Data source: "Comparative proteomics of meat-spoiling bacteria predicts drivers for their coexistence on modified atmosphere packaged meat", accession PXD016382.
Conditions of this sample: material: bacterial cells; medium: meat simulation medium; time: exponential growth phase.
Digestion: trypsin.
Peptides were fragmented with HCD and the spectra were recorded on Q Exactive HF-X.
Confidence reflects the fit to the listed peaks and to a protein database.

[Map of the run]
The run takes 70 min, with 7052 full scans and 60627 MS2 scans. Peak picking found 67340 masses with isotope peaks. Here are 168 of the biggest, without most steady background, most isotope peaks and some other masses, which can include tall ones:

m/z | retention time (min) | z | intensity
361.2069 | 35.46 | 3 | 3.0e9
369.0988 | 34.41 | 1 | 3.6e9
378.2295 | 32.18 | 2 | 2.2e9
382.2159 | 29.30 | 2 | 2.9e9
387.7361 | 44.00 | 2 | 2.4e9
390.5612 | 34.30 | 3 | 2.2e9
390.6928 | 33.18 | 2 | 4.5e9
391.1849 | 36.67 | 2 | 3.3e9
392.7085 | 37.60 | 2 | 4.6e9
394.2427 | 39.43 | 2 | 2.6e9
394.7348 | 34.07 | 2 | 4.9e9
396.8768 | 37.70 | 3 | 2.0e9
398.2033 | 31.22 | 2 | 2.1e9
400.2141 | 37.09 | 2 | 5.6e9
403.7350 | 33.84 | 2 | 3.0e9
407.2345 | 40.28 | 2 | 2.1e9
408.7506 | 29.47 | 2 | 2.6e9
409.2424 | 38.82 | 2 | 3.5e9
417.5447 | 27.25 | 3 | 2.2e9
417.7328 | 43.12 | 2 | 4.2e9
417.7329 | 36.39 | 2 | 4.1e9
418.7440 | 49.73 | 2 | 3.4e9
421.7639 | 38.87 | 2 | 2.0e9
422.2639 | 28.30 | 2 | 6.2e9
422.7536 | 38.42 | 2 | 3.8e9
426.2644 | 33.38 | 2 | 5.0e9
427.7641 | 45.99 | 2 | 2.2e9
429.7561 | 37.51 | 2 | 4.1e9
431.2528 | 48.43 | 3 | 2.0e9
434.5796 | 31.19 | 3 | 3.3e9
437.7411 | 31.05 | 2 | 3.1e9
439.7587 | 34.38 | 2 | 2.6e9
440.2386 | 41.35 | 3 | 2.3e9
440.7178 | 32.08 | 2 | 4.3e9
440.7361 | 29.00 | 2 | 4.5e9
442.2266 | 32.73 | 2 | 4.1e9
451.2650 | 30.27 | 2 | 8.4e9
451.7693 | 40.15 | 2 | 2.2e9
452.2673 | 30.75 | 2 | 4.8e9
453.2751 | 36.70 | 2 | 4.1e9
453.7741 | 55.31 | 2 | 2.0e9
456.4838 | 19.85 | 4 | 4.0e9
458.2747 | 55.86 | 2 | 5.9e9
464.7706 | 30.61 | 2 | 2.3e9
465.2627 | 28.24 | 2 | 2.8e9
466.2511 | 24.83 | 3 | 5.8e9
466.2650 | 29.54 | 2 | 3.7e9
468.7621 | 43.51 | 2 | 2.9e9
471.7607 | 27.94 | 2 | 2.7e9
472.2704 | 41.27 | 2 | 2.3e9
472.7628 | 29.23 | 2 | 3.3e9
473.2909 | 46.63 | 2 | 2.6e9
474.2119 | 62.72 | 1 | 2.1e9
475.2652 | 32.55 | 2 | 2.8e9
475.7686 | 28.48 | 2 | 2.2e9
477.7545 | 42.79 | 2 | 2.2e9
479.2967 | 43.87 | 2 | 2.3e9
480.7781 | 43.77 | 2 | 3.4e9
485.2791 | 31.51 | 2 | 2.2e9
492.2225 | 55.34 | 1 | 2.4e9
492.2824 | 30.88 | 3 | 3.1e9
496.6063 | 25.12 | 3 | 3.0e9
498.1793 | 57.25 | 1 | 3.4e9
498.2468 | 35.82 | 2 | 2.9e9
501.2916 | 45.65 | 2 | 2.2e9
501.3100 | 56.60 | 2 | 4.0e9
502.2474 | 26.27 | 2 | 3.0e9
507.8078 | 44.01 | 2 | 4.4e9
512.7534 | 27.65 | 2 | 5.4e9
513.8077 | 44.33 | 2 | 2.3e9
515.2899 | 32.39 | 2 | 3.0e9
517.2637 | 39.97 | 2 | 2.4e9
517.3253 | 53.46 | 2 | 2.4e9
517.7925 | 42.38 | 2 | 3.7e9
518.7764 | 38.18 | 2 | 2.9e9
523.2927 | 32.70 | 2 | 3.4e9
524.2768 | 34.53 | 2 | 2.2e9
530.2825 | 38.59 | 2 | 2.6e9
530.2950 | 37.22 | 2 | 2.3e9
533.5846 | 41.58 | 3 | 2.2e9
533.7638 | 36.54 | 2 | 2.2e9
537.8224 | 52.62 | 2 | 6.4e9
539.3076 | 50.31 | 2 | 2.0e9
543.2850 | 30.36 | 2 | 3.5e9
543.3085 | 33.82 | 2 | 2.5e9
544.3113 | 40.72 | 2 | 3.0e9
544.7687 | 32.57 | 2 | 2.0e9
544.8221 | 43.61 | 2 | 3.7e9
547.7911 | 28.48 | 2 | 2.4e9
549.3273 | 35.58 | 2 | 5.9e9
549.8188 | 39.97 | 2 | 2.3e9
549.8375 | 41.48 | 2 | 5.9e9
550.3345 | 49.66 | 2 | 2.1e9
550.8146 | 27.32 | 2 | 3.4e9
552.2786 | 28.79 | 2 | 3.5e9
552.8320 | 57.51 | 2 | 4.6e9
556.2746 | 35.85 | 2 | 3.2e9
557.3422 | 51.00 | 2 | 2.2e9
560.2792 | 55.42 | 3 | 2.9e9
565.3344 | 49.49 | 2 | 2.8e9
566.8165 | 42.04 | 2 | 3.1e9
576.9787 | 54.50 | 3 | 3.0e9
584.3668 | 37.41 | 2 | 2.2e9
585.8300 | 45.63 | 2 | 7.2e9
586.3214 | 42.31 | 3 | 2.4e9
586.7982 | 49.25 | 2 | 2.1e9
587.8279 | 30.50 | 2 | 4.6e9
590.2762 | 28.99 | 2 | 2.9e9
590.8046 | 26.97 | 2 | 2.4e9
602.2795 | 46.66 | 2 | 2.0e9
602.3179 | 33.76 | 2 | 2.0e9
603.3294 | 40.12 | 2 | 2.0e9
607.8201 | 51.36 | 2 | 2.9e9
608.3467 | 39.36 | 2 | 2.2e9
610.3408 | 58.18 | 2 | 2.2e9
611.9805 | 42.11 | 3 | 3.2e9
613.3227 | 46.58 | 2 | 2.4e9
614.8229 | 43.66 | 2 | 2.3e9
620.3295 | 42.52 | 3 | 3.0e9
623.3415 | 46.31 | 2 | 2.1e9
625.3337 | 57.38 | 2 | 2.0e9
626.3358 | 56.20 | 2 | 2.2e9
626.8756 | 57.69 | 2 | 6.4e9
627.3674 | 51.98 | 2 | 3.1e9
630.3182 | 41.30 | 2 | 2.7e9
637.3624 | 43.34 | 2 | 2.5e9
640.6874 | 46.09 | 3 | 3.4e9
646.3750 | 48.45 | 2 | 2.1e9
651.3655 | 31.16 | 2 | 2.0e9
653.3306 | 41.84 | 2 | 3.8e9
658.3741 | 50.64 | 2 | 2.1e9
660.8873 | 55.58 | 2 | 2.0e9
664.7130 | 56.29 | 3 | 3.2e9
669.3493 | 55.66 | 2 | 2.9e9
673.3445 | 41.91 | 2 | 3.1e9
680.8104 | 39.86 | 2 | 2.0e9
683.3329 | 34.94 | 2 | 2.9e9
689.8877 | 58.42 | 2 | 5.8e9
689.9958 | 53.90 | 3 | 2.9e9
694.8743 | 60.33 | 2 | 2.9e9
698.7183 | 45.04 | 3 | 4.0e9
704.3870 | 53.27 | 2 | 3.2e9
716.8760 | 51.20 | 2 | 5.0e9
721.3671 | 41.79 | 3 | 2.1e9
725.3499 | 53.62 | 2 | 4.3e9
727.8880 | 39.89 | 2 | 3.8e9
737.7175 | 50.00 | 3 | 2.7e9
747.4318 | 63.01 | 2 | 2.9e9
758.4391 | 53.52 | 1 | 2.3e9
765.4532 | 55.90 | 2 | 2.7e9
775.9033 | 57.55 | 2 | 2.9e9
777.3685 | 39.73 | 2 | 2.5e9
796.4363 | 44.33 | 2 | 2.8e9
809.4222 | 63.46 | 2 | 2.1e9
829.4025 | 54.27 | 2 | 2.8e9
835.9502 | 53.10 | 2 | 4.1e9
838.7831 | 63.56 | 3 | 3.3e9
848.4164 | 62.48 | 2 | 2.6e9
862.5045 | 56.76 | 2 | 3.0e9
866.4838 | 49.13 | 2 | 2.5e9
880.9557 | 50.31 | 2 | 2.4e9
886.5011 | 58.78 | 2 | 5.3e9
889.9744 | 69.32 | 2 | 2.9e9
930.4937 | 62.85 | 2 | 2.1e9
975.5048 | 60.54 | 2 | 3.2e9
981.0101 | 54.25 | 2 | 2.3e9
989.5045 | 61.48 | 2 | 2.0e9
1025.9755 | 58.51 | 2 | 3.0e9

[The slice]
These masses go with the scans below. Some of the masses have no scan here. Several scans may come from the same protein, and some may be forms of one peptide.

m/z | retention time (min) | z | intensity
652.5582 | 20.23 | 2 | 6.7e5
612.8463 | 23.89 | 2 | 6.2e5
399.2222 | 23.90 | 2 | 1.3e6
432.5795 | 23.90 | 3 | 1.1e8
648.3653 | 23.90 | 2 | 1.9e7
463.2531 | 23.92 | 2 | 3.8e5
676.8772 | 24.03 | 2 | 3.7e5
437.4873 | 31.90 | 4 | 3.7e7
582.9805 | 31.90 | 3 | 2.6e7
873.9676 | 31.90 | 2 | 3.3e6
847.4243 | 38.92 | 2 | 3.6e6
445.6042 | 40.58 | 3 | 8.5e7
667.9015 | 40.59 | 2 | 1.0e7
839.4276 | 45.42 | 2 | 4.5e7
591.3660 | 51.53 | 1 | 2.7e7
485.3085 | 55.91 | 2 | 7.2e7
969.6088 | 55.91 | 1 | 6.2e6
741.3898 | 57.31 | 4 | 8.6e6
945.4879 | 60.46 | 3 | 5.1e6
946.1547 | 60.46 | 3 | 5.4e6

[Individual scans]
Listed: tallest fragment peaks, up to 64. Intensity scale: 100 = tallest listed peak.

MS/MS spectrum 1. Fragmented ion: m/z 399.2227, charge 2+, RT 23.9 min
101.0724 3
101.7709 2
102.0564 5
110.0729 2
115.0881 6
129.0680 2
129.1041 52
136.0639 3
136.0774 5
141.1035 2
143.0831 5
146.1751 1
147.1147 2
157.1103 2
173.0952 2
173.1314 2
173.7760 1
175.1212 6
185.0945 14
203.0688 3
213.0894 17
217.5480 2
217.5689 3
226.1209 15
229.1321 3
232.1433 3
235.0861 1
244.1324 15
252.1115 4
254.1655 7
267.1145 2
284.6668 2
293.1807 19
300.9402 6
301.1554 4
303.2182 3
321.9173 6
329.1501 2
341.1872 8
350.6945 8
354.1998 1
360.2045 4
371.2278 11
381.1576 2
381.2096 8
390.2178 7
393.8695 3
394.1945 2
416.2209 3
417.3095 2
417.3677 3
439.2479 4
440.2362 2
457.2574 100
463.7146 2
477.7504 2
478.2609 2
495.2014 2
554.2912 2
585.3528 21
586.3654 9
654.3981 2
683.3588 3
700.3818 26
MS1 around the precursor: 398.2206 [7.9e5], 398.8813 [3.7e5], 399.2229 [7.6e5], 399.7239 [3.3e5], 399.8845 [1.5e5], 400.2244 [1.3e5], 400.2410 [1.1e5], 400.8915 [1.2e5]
Ion assignments:
y1+ +R 175.12
y2+ +G 232.14
y3+ +Q 360.20
y4+ +P 457.26
y4++ 229.13
y5+ +K 585.35
y5++ 293.18
y6+ +D 700.38
y6++ 350.69
b2+ +PD 213.09
b3+ +K 341.19
y1-H2O+ 157.11
y4-H2O+ 439.25
y5-NH3++ 284.67
y6-NH3+ 683.36
a2+ 185.09
precursor-H2O++ 390.22
int. PQ 226.12
int. DK 244.13
imm Q 101.07
Peptide: PDKPQGR (near certain, 99%)

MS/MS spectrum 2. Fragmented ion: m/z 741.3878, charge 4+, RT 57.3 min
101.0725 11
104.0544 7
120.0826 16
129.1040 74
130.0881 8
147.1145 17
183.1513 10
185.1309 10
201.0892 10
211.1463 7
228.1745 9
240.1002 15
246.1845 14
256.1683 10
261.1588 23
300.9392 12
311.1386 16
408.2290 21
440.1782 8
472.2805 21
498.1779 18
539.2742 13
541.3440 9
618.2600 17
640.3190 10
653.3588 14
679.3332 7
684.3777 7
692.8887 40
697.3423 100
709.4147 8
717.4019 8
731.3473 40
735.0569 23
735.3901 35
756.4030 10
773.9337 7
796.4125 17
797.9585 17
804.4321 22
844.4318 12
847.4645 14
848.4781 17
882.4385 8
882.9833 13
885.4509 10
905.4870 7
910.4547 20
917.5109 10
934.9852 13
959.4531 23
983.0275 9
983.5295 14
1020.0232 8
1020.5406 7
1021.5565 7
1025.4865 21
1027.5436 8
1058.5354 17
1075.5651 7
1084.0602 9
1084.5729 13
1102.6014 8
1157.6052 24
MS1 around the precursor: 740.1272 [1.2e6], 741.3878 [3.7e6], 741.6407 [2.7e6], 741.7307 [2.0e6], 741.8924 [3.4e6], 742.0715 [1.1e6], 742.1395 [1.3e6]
Ion assignments:
y1+ +K 147.11
y2+ +N 261.16
y3+ +F 408.23
y4+ +M 539.27
y5+ +T 640.32
y6+ +G 697.34
y7+ +V 796.41
y8+ +N 910.45
y9+ +D 1025.49
b6+ 618.26
b7+ +I 731.35
b8+ +I 844.43
b9+ +D 959.45
b10+ +V 1058.54
b11+ +V 1157.61
b13++ +KV 692.89
b15++ +PI 797.96
b16++ +T 848.48
b20++ 1084.06
y1-H2O+ 129.10
y1-NH3+ 130.09
y6-H2O+ 679.33
b13-NH3++ 684.38
b20-NH3++ 1075.57
int. PI-CO 183.15
int. PI 211.15
int. VK 228.17
imm Q 101.07
imm M 104.05
imm F 120.08
Peptide: KMDAGDIIDVVKVPITNQDNVGTMFNK (near certain, 99%)

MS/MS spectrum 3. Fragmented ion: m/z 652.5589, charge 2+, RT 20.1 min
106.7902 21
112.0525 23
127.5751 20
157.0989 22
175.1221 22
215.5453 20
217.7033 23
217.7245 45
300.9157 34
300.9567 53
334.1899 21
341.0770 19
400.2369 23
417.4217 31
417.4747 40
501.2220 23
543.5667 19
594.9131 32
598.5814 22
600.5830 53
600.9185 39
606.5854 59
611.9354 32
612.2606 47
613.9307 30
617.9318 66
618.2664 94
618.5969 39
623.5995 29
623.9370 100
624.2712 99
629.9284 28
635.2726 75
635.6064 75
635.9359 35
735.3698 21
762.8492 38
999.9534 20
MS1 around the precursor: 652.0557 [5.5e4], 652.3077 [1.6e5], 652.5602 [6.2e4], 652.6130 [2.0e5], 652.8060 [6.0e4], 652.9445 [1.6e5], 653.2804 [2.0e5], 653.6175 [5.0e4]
Ion assignments: none
Peptide: not identified

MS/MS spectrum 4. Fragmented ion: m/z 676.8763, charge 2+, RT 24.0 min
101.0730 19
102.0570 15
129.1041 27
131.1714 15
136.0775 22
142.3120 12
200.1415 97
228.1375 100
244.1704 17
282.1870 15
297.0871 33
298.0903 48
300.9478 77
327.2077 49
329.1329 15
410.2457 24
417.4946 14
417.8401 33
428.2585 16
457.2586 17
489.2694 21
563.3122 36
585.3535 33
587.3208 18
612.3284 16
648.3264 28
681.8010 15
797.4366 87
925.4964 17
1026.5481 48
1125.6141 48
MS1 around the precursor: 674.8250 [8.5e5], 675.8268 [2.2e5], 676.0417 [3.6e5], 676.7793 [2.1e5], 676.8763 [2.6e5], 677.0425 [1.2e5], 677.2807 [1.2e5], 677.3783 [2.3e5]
Ion assignments:
y4+ 457.26
y5+ +K 585.35
y7+ +PD 797.44
y8+ +Q 925.50
y9+ +T 1026.55
y10+ +V 1125.61
y10++ 563.31
b2+ +(+57.02)-AV 228.14
b3+ +V 327.21
b4+ +T 428.26
b4-H2O+ 410.25
a1+ 101.07
a2+ 200.14
Peptide: (+57.02)-AVVTQPDKPQGR (likely, 70%)

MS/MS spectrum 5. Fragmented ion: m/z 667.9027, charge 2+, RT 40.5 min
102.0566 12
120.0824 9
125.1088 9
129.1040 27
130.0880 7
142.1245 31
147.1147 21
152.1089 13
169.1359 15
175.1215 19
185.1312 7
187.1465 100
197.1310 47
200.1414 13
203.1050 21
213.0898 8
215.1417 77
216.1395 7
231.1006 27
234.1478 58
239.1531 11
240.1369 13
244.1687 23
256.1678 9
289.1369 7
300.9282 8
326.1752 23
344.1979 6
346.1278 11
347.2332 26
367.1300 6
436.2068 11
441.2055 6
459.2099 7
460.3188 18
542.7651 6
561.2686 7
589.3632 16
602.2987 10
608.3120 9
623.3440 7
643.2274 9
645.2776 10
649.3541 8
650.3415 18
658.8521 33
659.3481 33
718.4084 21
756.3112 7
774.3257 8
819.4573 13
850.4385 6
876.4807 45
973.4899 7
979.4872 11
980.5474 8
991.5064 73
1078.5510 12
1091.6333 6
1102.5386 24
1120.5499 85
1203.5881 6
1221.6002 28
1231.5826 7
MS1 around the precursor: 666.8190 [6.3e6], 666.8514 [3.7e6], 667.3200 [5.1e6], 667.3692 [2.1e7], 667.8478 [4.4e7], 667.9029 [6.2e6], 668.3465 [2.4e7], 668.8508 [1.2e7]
Ion assignments:
y1+ +K 147.11
y2+ +P 244.17
b2+ +IA 185.13
b3+ +A 256.17
b11+ 1091.63
y1-H2O+ 129.10
y1-NH3+ 130.09
Peptide: IAAVNTHASLLPK (very likely, 90%)
Likely co-fragmented peptide: LTEDGTEELISK [z=2] - b2+ 215.14, y2+ 234.15, y3+ 347.23, y4+ 460.32, y5+ 589.36, y6+ 718.41, y7+ 819.46, y8+ 876.48, y9+ 991.51, y10+ 1120.55, y11+ 1221.60

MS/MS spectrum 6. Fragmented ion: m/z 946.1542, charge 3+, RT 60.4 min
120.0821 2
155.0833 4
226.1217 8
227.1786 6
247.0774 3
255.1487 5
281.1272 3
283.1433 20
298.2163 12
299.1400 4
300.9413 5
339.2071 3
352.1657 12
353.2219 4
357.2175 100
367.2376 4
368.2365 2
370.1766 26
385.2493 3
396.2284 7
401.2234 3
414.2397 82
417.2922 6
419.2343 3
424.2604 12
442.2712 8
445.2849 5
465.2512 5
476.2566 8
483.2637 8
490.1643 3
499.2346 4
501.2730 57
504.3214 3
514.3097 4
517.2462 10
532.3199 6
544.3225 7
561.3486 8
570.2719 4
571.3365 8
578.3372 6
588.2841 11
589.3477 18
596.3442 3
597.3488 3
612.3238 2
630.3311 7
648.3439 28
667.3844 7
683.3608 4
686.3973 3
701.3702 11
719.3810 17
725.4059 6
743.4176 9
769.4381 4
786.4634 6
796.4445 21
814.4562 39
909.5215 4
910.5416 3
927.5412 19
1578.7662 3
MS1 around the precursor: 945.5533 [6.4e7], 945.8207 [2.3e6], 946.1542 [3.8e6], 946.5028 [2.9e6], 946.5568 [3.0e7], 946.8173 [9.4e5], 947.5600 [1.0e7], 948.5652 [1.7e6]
Ion assignments:
y14+ 1578.77
b2+ +MD 247.08
b5+ +AGD 490.16
imm F 120.08
Peptide: MDAGDIIDVVKVPITNQDNVGTMFNK as its M+2 isotope (long shot, 30%)

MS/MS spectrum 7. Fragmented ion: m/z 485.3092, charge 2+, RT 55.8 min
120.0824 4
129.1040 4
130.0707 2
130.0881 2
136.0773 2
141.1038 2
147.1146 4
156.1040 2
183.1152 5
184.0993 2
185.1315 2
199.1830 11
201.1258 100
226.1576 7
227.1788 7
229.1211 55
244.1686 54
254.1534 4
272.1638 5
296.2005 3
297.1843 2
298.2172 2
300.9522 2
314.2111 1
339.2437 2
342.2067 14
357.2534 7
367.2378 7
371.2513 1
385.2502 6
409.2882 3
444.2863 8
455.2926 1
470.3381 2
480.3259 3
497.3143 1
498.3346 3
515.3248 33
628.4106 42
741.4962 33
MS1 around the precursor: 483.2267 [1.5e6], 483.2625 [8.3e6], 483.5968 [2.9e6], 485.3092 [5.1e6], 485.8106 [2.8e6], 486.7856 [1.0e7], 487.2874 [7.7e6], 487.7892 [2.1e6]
Ion assignments:
y1+ +K 147.11
y2+ +P 244.17
y3+ +L 357.25
y4+ +S 444.29
y5+ +A 515.32
y6+ +L 628.41
y7+ +L 741.50
y7++ 371.25
b2+ +DL 229.12
b3+ +L 342.21
b4+ +L 455.29
y1-H2O+ 129.10
y1-NH3+ 130.09
y2-H2O+ 226.16
y3-H2O+ 339.24
y5-H2O+ 497.31
a2+ 201.13
a3+ 314.21
int. LA 185.13
int. LL-CO 199.18
int. LL 227.18
int. LAS-H2O 254.15
int. LAS 272.16
int. LLA 298.22
int. LLAS 385.25
Peptide: DLLLASLPK (near certain, 99%)

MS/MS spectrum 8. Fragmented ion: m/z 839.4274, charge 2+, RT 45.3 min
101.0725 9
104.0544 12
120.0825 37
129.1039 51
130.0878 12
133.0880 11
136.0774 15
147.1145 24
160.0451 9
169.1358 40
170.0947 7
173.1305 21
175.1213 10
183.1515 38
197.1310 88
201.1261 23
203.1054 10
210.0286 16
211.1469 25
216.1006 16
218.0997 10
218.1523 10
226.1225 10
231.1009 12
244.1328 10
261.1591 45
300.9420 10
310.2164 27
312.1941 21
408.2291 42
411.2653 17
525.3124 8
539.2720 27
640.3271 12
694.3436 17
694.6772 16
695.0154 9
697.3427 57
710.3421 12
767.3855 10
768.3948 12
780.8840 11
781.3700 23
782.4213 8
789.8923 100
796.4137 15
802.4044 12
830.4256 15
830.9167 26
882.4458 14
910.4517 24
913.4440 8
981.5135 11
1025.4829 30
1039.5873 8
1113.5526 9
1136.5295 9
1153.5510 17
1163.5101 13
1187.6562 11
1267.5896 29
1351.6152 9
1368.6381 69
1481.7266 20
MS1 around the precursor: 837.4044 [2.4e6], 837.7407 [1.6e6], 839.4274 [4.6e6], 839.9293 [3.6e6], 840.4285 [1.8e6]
Compared with scan 2, this peptide measures about 1284.68 Da lighter. The peaks in common include that scan's y1+, y2+, y3+, y4+, y6+, y7+, y8+ and y9+.
Ion assignments:
y1+ +K 147.11
y2+ +N 261.16
y3+ +F 408.23
y4+ +M 539.27
y6+ +GT 697.34
y7+ +V 796.41
y8+ +N 910.45
y9+ +D 1025.48
y10+ +Q 1153.55
y11+ +N 1267.59
y12+ +T 1368.64
y13+ +I 1481.73
y14++ +P 789.89
b2+ +VP 197.13
b3+ +I 310.22
b4+ +T 411.27
b5+ +N 525.31
b7+ +QD 768.39
b8+ +N 882.45
b9+ +V 981.51
y1-H2O+ 129.10
y1-NH3+ 130.09
y2-NH3+ 244.13
y12-NH3+ 1351.62
y14-H2O++ 780.88
a2+ 169.14
precursor-H2O++ 830.43
precursor-NH3++ 830.92
int. PI-CO 183.15
int. PI 211.15
int. TN 216.10
int. PIT 312.19
imm Q 101.07
imm M 104.05
imm F 120.08
Peptide: VPITNQDNVGTMFNK (near certain, 99%)

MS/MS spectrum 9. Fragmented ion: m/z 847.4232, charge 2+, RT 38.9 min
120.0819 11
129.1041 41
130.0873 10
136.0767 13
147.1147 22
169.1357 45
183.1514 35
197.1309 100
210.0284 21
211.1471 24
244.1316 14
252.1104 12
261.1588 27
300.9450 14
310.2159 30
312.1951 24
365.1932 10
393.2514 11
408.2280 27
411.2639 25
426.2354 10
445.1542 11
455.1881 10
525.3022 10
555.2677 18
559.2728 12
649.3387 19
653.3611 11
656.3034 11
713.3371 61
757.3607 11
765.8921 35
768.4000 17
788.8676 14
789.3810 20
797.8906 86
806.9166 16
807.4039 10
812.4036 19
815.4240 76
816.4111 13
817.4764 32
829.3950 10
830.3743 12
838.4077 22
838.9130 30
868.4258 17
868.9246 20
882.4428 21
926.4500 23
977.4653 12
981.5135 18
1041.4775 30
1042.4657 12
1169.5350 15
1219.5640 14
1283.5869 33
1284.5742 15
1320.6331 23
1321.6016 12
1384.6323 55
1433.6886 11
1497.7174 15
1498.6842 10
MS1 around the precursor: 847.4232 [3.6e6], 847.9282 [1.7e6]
Against scan 8, this peptide measures about 15.99 Da heavier. Shared peaks include scan 8's b3+, b4+, b7+, b8+, b9+, y1+, y2+ and y3+. Shifted by that mass: scan 8's y4+ to 555.27, y6+ to 713.34, y7+ to 812.40, y8+ to 926.45, y9+ to 1041.48.
Ion assignments:
y1+ +K 147.11
y2+ +N 261.16
y3+ +F 408.23
y4+ +M(+15.99) 555.27
y6+ +GT 713.34
y7+ +V 812.40
y8+ +N 926.45
y9+ +D 1041.48
y10+ +Q 1169.54
y11+ +N 1283.59
y12+ +T 1384.63
y13+ +I 1497.72
y14++ +P 797.89
b2+ +VP 197.13
b3+ +I 310.22
b4+ +T 411.26
b7+ +NQD 768.40
b8+ +N 882.44
b9+ +V 981.51
b13+ 1433.69
y1-H2O+ 129.10
y1-NH3+ 130.09
y2-NH3+ 244.13
y6-CH4SO+ 649.34
y12-CH4SO+ 1320.63
y14-CH4SO++ 765.89
y14-NH3++ 789.38
b4-H2O+ 393.25
a2+ 169.14
precursor-CH4SO++ 815.42
precursor-NH3++ 838.91
int. PI-CO 183.15
int. PI 211.15
int. PIT 312.20
imm F 120.08
Peptide: VPITNQDNVGTM(+15.99)FNK (near certain, 99%)

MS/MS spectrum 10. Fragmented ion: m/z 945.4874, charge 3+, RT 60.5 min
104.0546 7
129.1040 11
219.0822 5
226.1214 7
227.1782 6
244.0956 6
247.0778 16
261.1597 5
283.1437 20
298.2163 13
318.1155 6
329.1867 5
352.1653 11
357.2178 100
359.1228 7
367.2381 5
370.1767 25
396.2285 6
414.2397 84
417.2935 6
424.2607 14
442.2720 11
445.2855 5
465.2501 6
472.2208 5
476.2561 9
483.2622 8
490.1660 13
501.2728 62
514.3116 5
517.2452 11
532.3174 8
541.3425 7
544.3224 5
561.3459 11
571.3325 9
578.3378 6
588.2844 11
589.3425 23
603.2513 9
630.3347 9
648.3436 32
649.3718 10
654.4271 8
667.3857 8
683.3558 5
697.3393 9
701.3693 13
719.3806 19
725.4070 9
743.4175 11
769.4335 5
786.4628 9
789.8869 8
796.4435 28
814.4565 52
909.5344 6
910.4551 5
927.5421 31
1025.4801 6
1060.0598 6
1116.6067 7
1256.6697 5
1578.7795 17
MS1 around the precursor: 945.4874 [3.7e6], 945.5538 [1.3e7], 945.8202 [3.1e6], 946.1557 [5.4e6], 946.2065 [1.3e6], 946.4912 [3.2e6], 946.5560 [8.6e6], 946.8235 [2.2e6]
Against scan 2, the neutral mass is about 128.08 Da lighter. Recurring here: scan 2's y2+, y6+, y8+ and y9+. Shifted by that mass: scan 2's b6+ to 490.17 (b5+ here), b7+ to 603.25 (b6+ here).
Ion assignments:
y2+ +NK 261.16
y6+ 697.34
y8+ +NV 910.46
y9+ +D 1025.48
y14+ 1578.78
y14++ 789.89
y19++ 1060.06
y20++ +I 1116.61
b2+ +MD 247.08
b3+ +A 318.12
b5+ +GD 490.17
b6+ +I 603.25
b12+ 1256.67
y1-H2O+ 129.10
a2+ 219.08
imm M 104.05
Peptide: MDAGDIIDVVKVPITNQDNVGTMFNK (very likely, 90%)

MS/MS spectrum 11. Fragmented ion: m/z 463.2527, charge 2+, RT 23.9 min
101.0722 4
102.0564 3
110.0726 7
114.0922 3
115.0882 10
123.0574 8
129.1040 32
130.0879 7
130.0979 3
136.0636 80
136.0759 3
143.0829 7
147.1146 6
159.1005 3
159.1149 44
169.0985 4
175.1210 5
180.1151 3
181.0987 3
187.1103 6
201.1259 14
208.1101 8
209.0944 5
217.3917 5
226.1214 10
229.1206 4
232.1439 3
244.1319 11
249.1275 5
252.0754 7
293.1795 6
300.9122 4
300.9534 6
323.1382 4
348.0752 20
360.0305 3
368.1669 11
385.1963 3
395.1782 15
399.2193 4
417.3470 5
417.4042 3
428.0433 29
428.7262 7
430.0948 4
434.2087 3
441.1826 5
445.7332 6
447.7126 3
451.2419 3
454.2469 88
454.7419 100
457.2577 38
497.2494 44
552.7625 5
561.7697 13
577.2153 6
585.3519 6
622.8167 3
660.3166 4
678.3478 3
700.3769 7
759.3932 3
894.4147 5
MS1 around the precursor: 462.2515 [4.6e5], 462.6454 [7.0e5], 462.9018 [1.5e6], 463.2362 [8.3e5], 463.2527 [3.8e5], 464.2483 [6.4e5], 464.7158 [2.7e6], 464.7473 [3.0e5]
Relative to scan 1, the neutral mass is about 128.06 Da heavier. The two peak together, so the shorter may have broken off the longer in the ion source. Shared peaks include scan 1's y1+, y2+, y4+, y5+, y5++ and y6+.
Ion assignments:
y1+ +R 175.12
y2+ +G 232.14
y4+ +PQ 457.26
y5+ +K 585.35
y5++ 293.18
y6+ +D 700.38
y7++ +P 399.22
b2+ +QP 226.12
b2-H2O+ 208.11
b2-NH3+ 209.09
b3-H2O+ 323.14
b4-H2O+ 451.24
a1+ 101.07
precursor-H2O++ 454.25
precursor-NH3++ 454.74
Peptide: QPDKPQGR (near certain, 99%)

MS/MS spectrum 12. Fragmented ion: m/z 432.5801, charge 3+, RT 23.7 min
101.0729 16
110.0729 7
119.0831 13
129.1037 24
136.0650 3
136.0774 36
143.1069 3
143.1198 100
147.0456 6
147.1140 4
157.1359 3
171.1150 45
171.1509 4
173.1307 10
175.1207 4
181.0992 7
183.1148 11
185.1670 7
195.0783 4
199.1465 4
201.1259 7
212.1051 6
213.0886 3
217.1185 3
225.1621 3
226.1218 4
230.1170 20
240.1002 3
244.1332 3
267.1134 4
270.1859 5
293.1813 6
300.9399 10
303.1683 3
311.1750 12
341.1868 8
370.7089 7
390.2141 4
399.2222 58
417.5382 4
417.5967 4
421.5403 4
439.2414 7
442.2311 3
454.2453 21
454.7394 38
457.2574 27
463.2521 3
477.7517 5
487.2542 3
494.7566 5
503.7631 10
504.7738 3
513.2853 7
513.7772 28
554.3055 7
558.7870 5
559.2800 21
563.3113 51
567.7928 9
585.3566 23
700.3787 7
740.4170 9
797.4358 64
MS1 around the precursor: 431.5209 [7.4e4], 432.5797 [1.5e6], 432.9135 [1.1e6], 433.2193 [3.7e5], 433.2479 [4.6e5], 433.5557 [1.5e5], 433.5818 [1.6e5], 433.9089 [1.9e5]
Against scan 11, the neutral mass is about 370.23 Da heavier. The two peak together, so the shorter may have broken off the longer in the ion source. The peaks in common include that scan's y1+, y4+, y5+, y5++, y6+ and y7++.
Ion assignments:
y1+ +R 175.12
y4+ +PQG 457.26
y5+ +K 585.36
y5++ 293.18
y6+ +D 700.38
y7+ +P 797.44
y7++ 399.22
y8++ +Q 463.25
y9++ +T 513.78
y10++ +V 563.31
b2+ +AV 171.12
b3+ +V 270.19
y7-H2O++ 390.21
y8-H2O++ 454.25
y8-NH3++ 454.74
y9-H2O++ 504.77
y10-H2O++ 554.31
a2+ 143.12
int. VV-CO 171.15
int. VT-CO 173.13
int. VT-H2O 183.11
int. VV 199.15
int. VT 201.13
int. TQ-H2O 212.11
int. PD 213.09
int. QP 226.12
int. TQ 230.12
int. DK 244.13
int. PDK 341.19
imm Q 101.07
Peptide: AVVTQPDKPQGR (near certain, 99%)

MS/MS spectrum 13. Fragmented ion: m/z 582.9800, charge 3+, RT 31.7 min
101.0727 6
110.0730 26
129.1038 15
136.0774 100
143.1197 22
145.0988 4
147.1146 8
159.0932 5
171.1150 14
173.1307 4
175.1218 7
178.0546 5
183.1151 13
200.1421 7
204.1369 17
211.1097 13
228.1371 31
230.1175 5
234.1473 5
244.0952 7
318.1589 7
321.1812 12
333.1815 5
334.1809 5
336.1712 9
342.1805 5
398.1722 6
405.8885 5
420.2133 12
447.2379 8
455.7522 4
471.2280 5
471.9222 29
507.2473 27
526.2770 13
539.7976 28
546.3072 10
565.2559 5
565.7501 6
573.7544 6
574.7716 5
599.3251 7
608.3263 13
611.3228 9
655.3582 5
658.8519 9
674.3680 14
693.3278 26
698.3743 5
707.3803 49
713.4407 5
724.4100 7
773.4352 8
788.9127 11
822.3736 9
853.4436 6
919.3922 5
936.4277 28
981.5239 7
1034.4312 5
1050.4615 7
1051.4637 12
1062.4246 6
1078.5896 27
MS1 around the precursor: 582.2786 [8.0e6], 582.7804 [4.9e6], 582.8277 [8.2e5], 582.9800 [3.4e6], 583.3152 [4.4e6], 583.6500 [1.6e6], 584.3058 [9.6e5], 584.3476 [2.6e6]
Ion assignments:
y1+ +R 175.12
y4+ +SGQ 447.24
y5+ +V 546.31
y6+ +Q 674.37
y7+ +V 773.44
y8++ +H 455.75
y10+ +PA 1078.59
y10++ 539.80
y11++ +H 608.33
y12++ +T 658.85
y13++ +P 707.38
y13+++ 471.92
y14++ +Y 788.91
y14+++ 526.28
b2+ +GL 171.12
b3+ +Y 334.18
y11-H2O++ 599.33
y13-H2O++ 698.37
a2+ 143.12
int. PTH-H2O 318.16
int. PTH 336.17
imm Q 101.07
imm H 110.07
imm Y 136.08
Peptide: GLYPTHPAHVQVSGQR (near certain, 99%)
Likely co-fragmented peptide: LNNEWSSEGK [z=2] - y1+ 147.11, y2+ 204.14, b2+ 228.14, y3+ 333.18, b3+ 342.18, y4+ 420.21, b4+ 471.23, y5+ 507.25, y6+ 693.33, y7+ 822.37, y9+ 1050.46

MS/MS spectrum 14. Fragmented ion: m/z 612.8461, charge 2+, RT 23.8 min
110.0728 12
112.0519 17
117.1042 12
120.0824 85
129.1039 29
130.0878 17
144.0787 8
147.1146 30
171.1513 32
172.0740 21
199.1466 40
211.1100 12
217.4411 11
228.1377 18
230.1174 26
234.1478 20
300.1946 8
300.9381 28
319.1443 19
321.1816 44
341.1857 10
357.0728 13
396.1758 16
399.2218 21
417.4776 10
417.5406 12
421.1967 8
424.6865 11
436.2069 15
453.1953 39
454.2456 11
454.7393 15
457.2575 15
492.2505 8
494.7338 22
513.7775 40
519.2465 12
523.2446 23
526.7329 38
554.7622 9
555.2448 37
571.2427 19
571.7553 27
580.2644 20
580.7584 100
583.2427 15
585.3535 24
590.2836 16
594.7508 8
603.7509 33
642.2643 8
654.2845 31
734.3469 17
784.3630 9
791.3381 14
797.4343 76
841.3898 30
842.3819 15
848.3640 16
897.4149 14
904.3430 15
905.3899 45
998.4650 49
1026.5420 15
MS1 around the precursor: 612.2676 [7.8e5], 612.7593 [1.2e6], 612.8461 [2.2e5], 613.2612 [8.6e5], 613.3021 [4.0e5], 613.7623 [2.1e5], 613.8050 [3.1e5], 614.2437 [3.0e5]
Compared with scan 12, this peptide measures about 71.04 Da lighter. The two peak together, so the shorter may have broken off the longer in the ion source. Recurring here: scan 12's y4+, y5+, y7+, y7++ and y9++. Shifted by that mass: that scan's b3+ to 199.15 (b2+ here).
Ion assignments:
y4+ 457.26
y5+ +K 585.35
y7+ +PD 797.43
y7++ 399.22
y9+ +TQ 1026.54
y9++ 513.78
b2+ +VV 199.15
b3+ +T 300.19
y8-H2O++ 454.25
y8-NH3++ 454.74
a2+ 171.15
int. PDK 341.19
Peptide: VVTQPDKPQGR (near certain, 99%)

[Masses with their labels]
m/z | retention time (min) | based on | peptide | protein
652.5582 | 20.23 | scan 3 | no label | -
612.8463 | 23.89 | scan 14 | VVTQPDKPQGR | fmt
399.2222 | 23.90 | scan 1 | PDKPQGR | fmt
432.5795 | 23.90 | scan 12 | AVVTQPDKPQGR | fmt
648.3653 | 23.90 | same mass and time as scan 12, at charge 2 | AVVTQPDKPQGR | fmt
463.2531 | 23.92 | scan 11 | QPDKPQGR | fmt
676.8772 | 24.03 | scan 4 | (+57.02)-AVVTQPDKPQGR (uncertain) | fmt, if the peptide is right
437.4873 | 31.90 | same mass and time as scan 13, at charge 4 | GLYPTHPAHVQVSGQR | fmt
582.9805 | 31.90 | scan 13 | GLYPTHPAHVQVSGQR | fmt
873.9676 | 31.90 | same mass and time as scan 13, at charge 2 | GLYPTHPAHVQVSGQR | fmt
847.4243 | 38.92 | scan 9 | VPITNQDNVGTM(+15.99)FNK | fmt
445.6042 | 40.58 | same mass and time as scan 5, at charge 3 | IAAVNTHASLLPK | fmt
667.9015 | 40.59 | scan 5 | IAAVNTHASLLPK | fmt
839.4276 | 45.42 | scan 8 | VPITNQDNVGTMFNK | fmt
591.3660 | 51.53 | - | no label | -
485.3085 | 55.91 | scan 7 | DLLLASLPK | fmt
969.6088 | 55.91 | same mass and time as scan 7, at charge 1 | DLLLASLPK | fmt
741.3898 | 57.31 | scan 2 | KMDAGDIIDVVKVPITNQDNVGTMFNK | fmt
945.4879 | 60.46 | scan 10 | MDAGDIIDVVKVPITNQDNVGTMFNK | fmt
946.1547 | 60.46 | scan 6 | MDAGDIIDVVKVPITNQDNVGTMFNK as its M+2 isotope (only a guess) | fmt, if the peptide is right

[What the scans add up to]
- Scans 1, 2, 5, 7, 8, 9, 10, 11, 12, 13 and 14: 10 peptides of Methionyl-tRNA formyltransferase (fmt, A0AB35FYJ5). These scans cover residues 31-42, 104-116, 144-170, 177-185 and 230-245 of its 322 residues. Scans 4 and 6 may belong here too.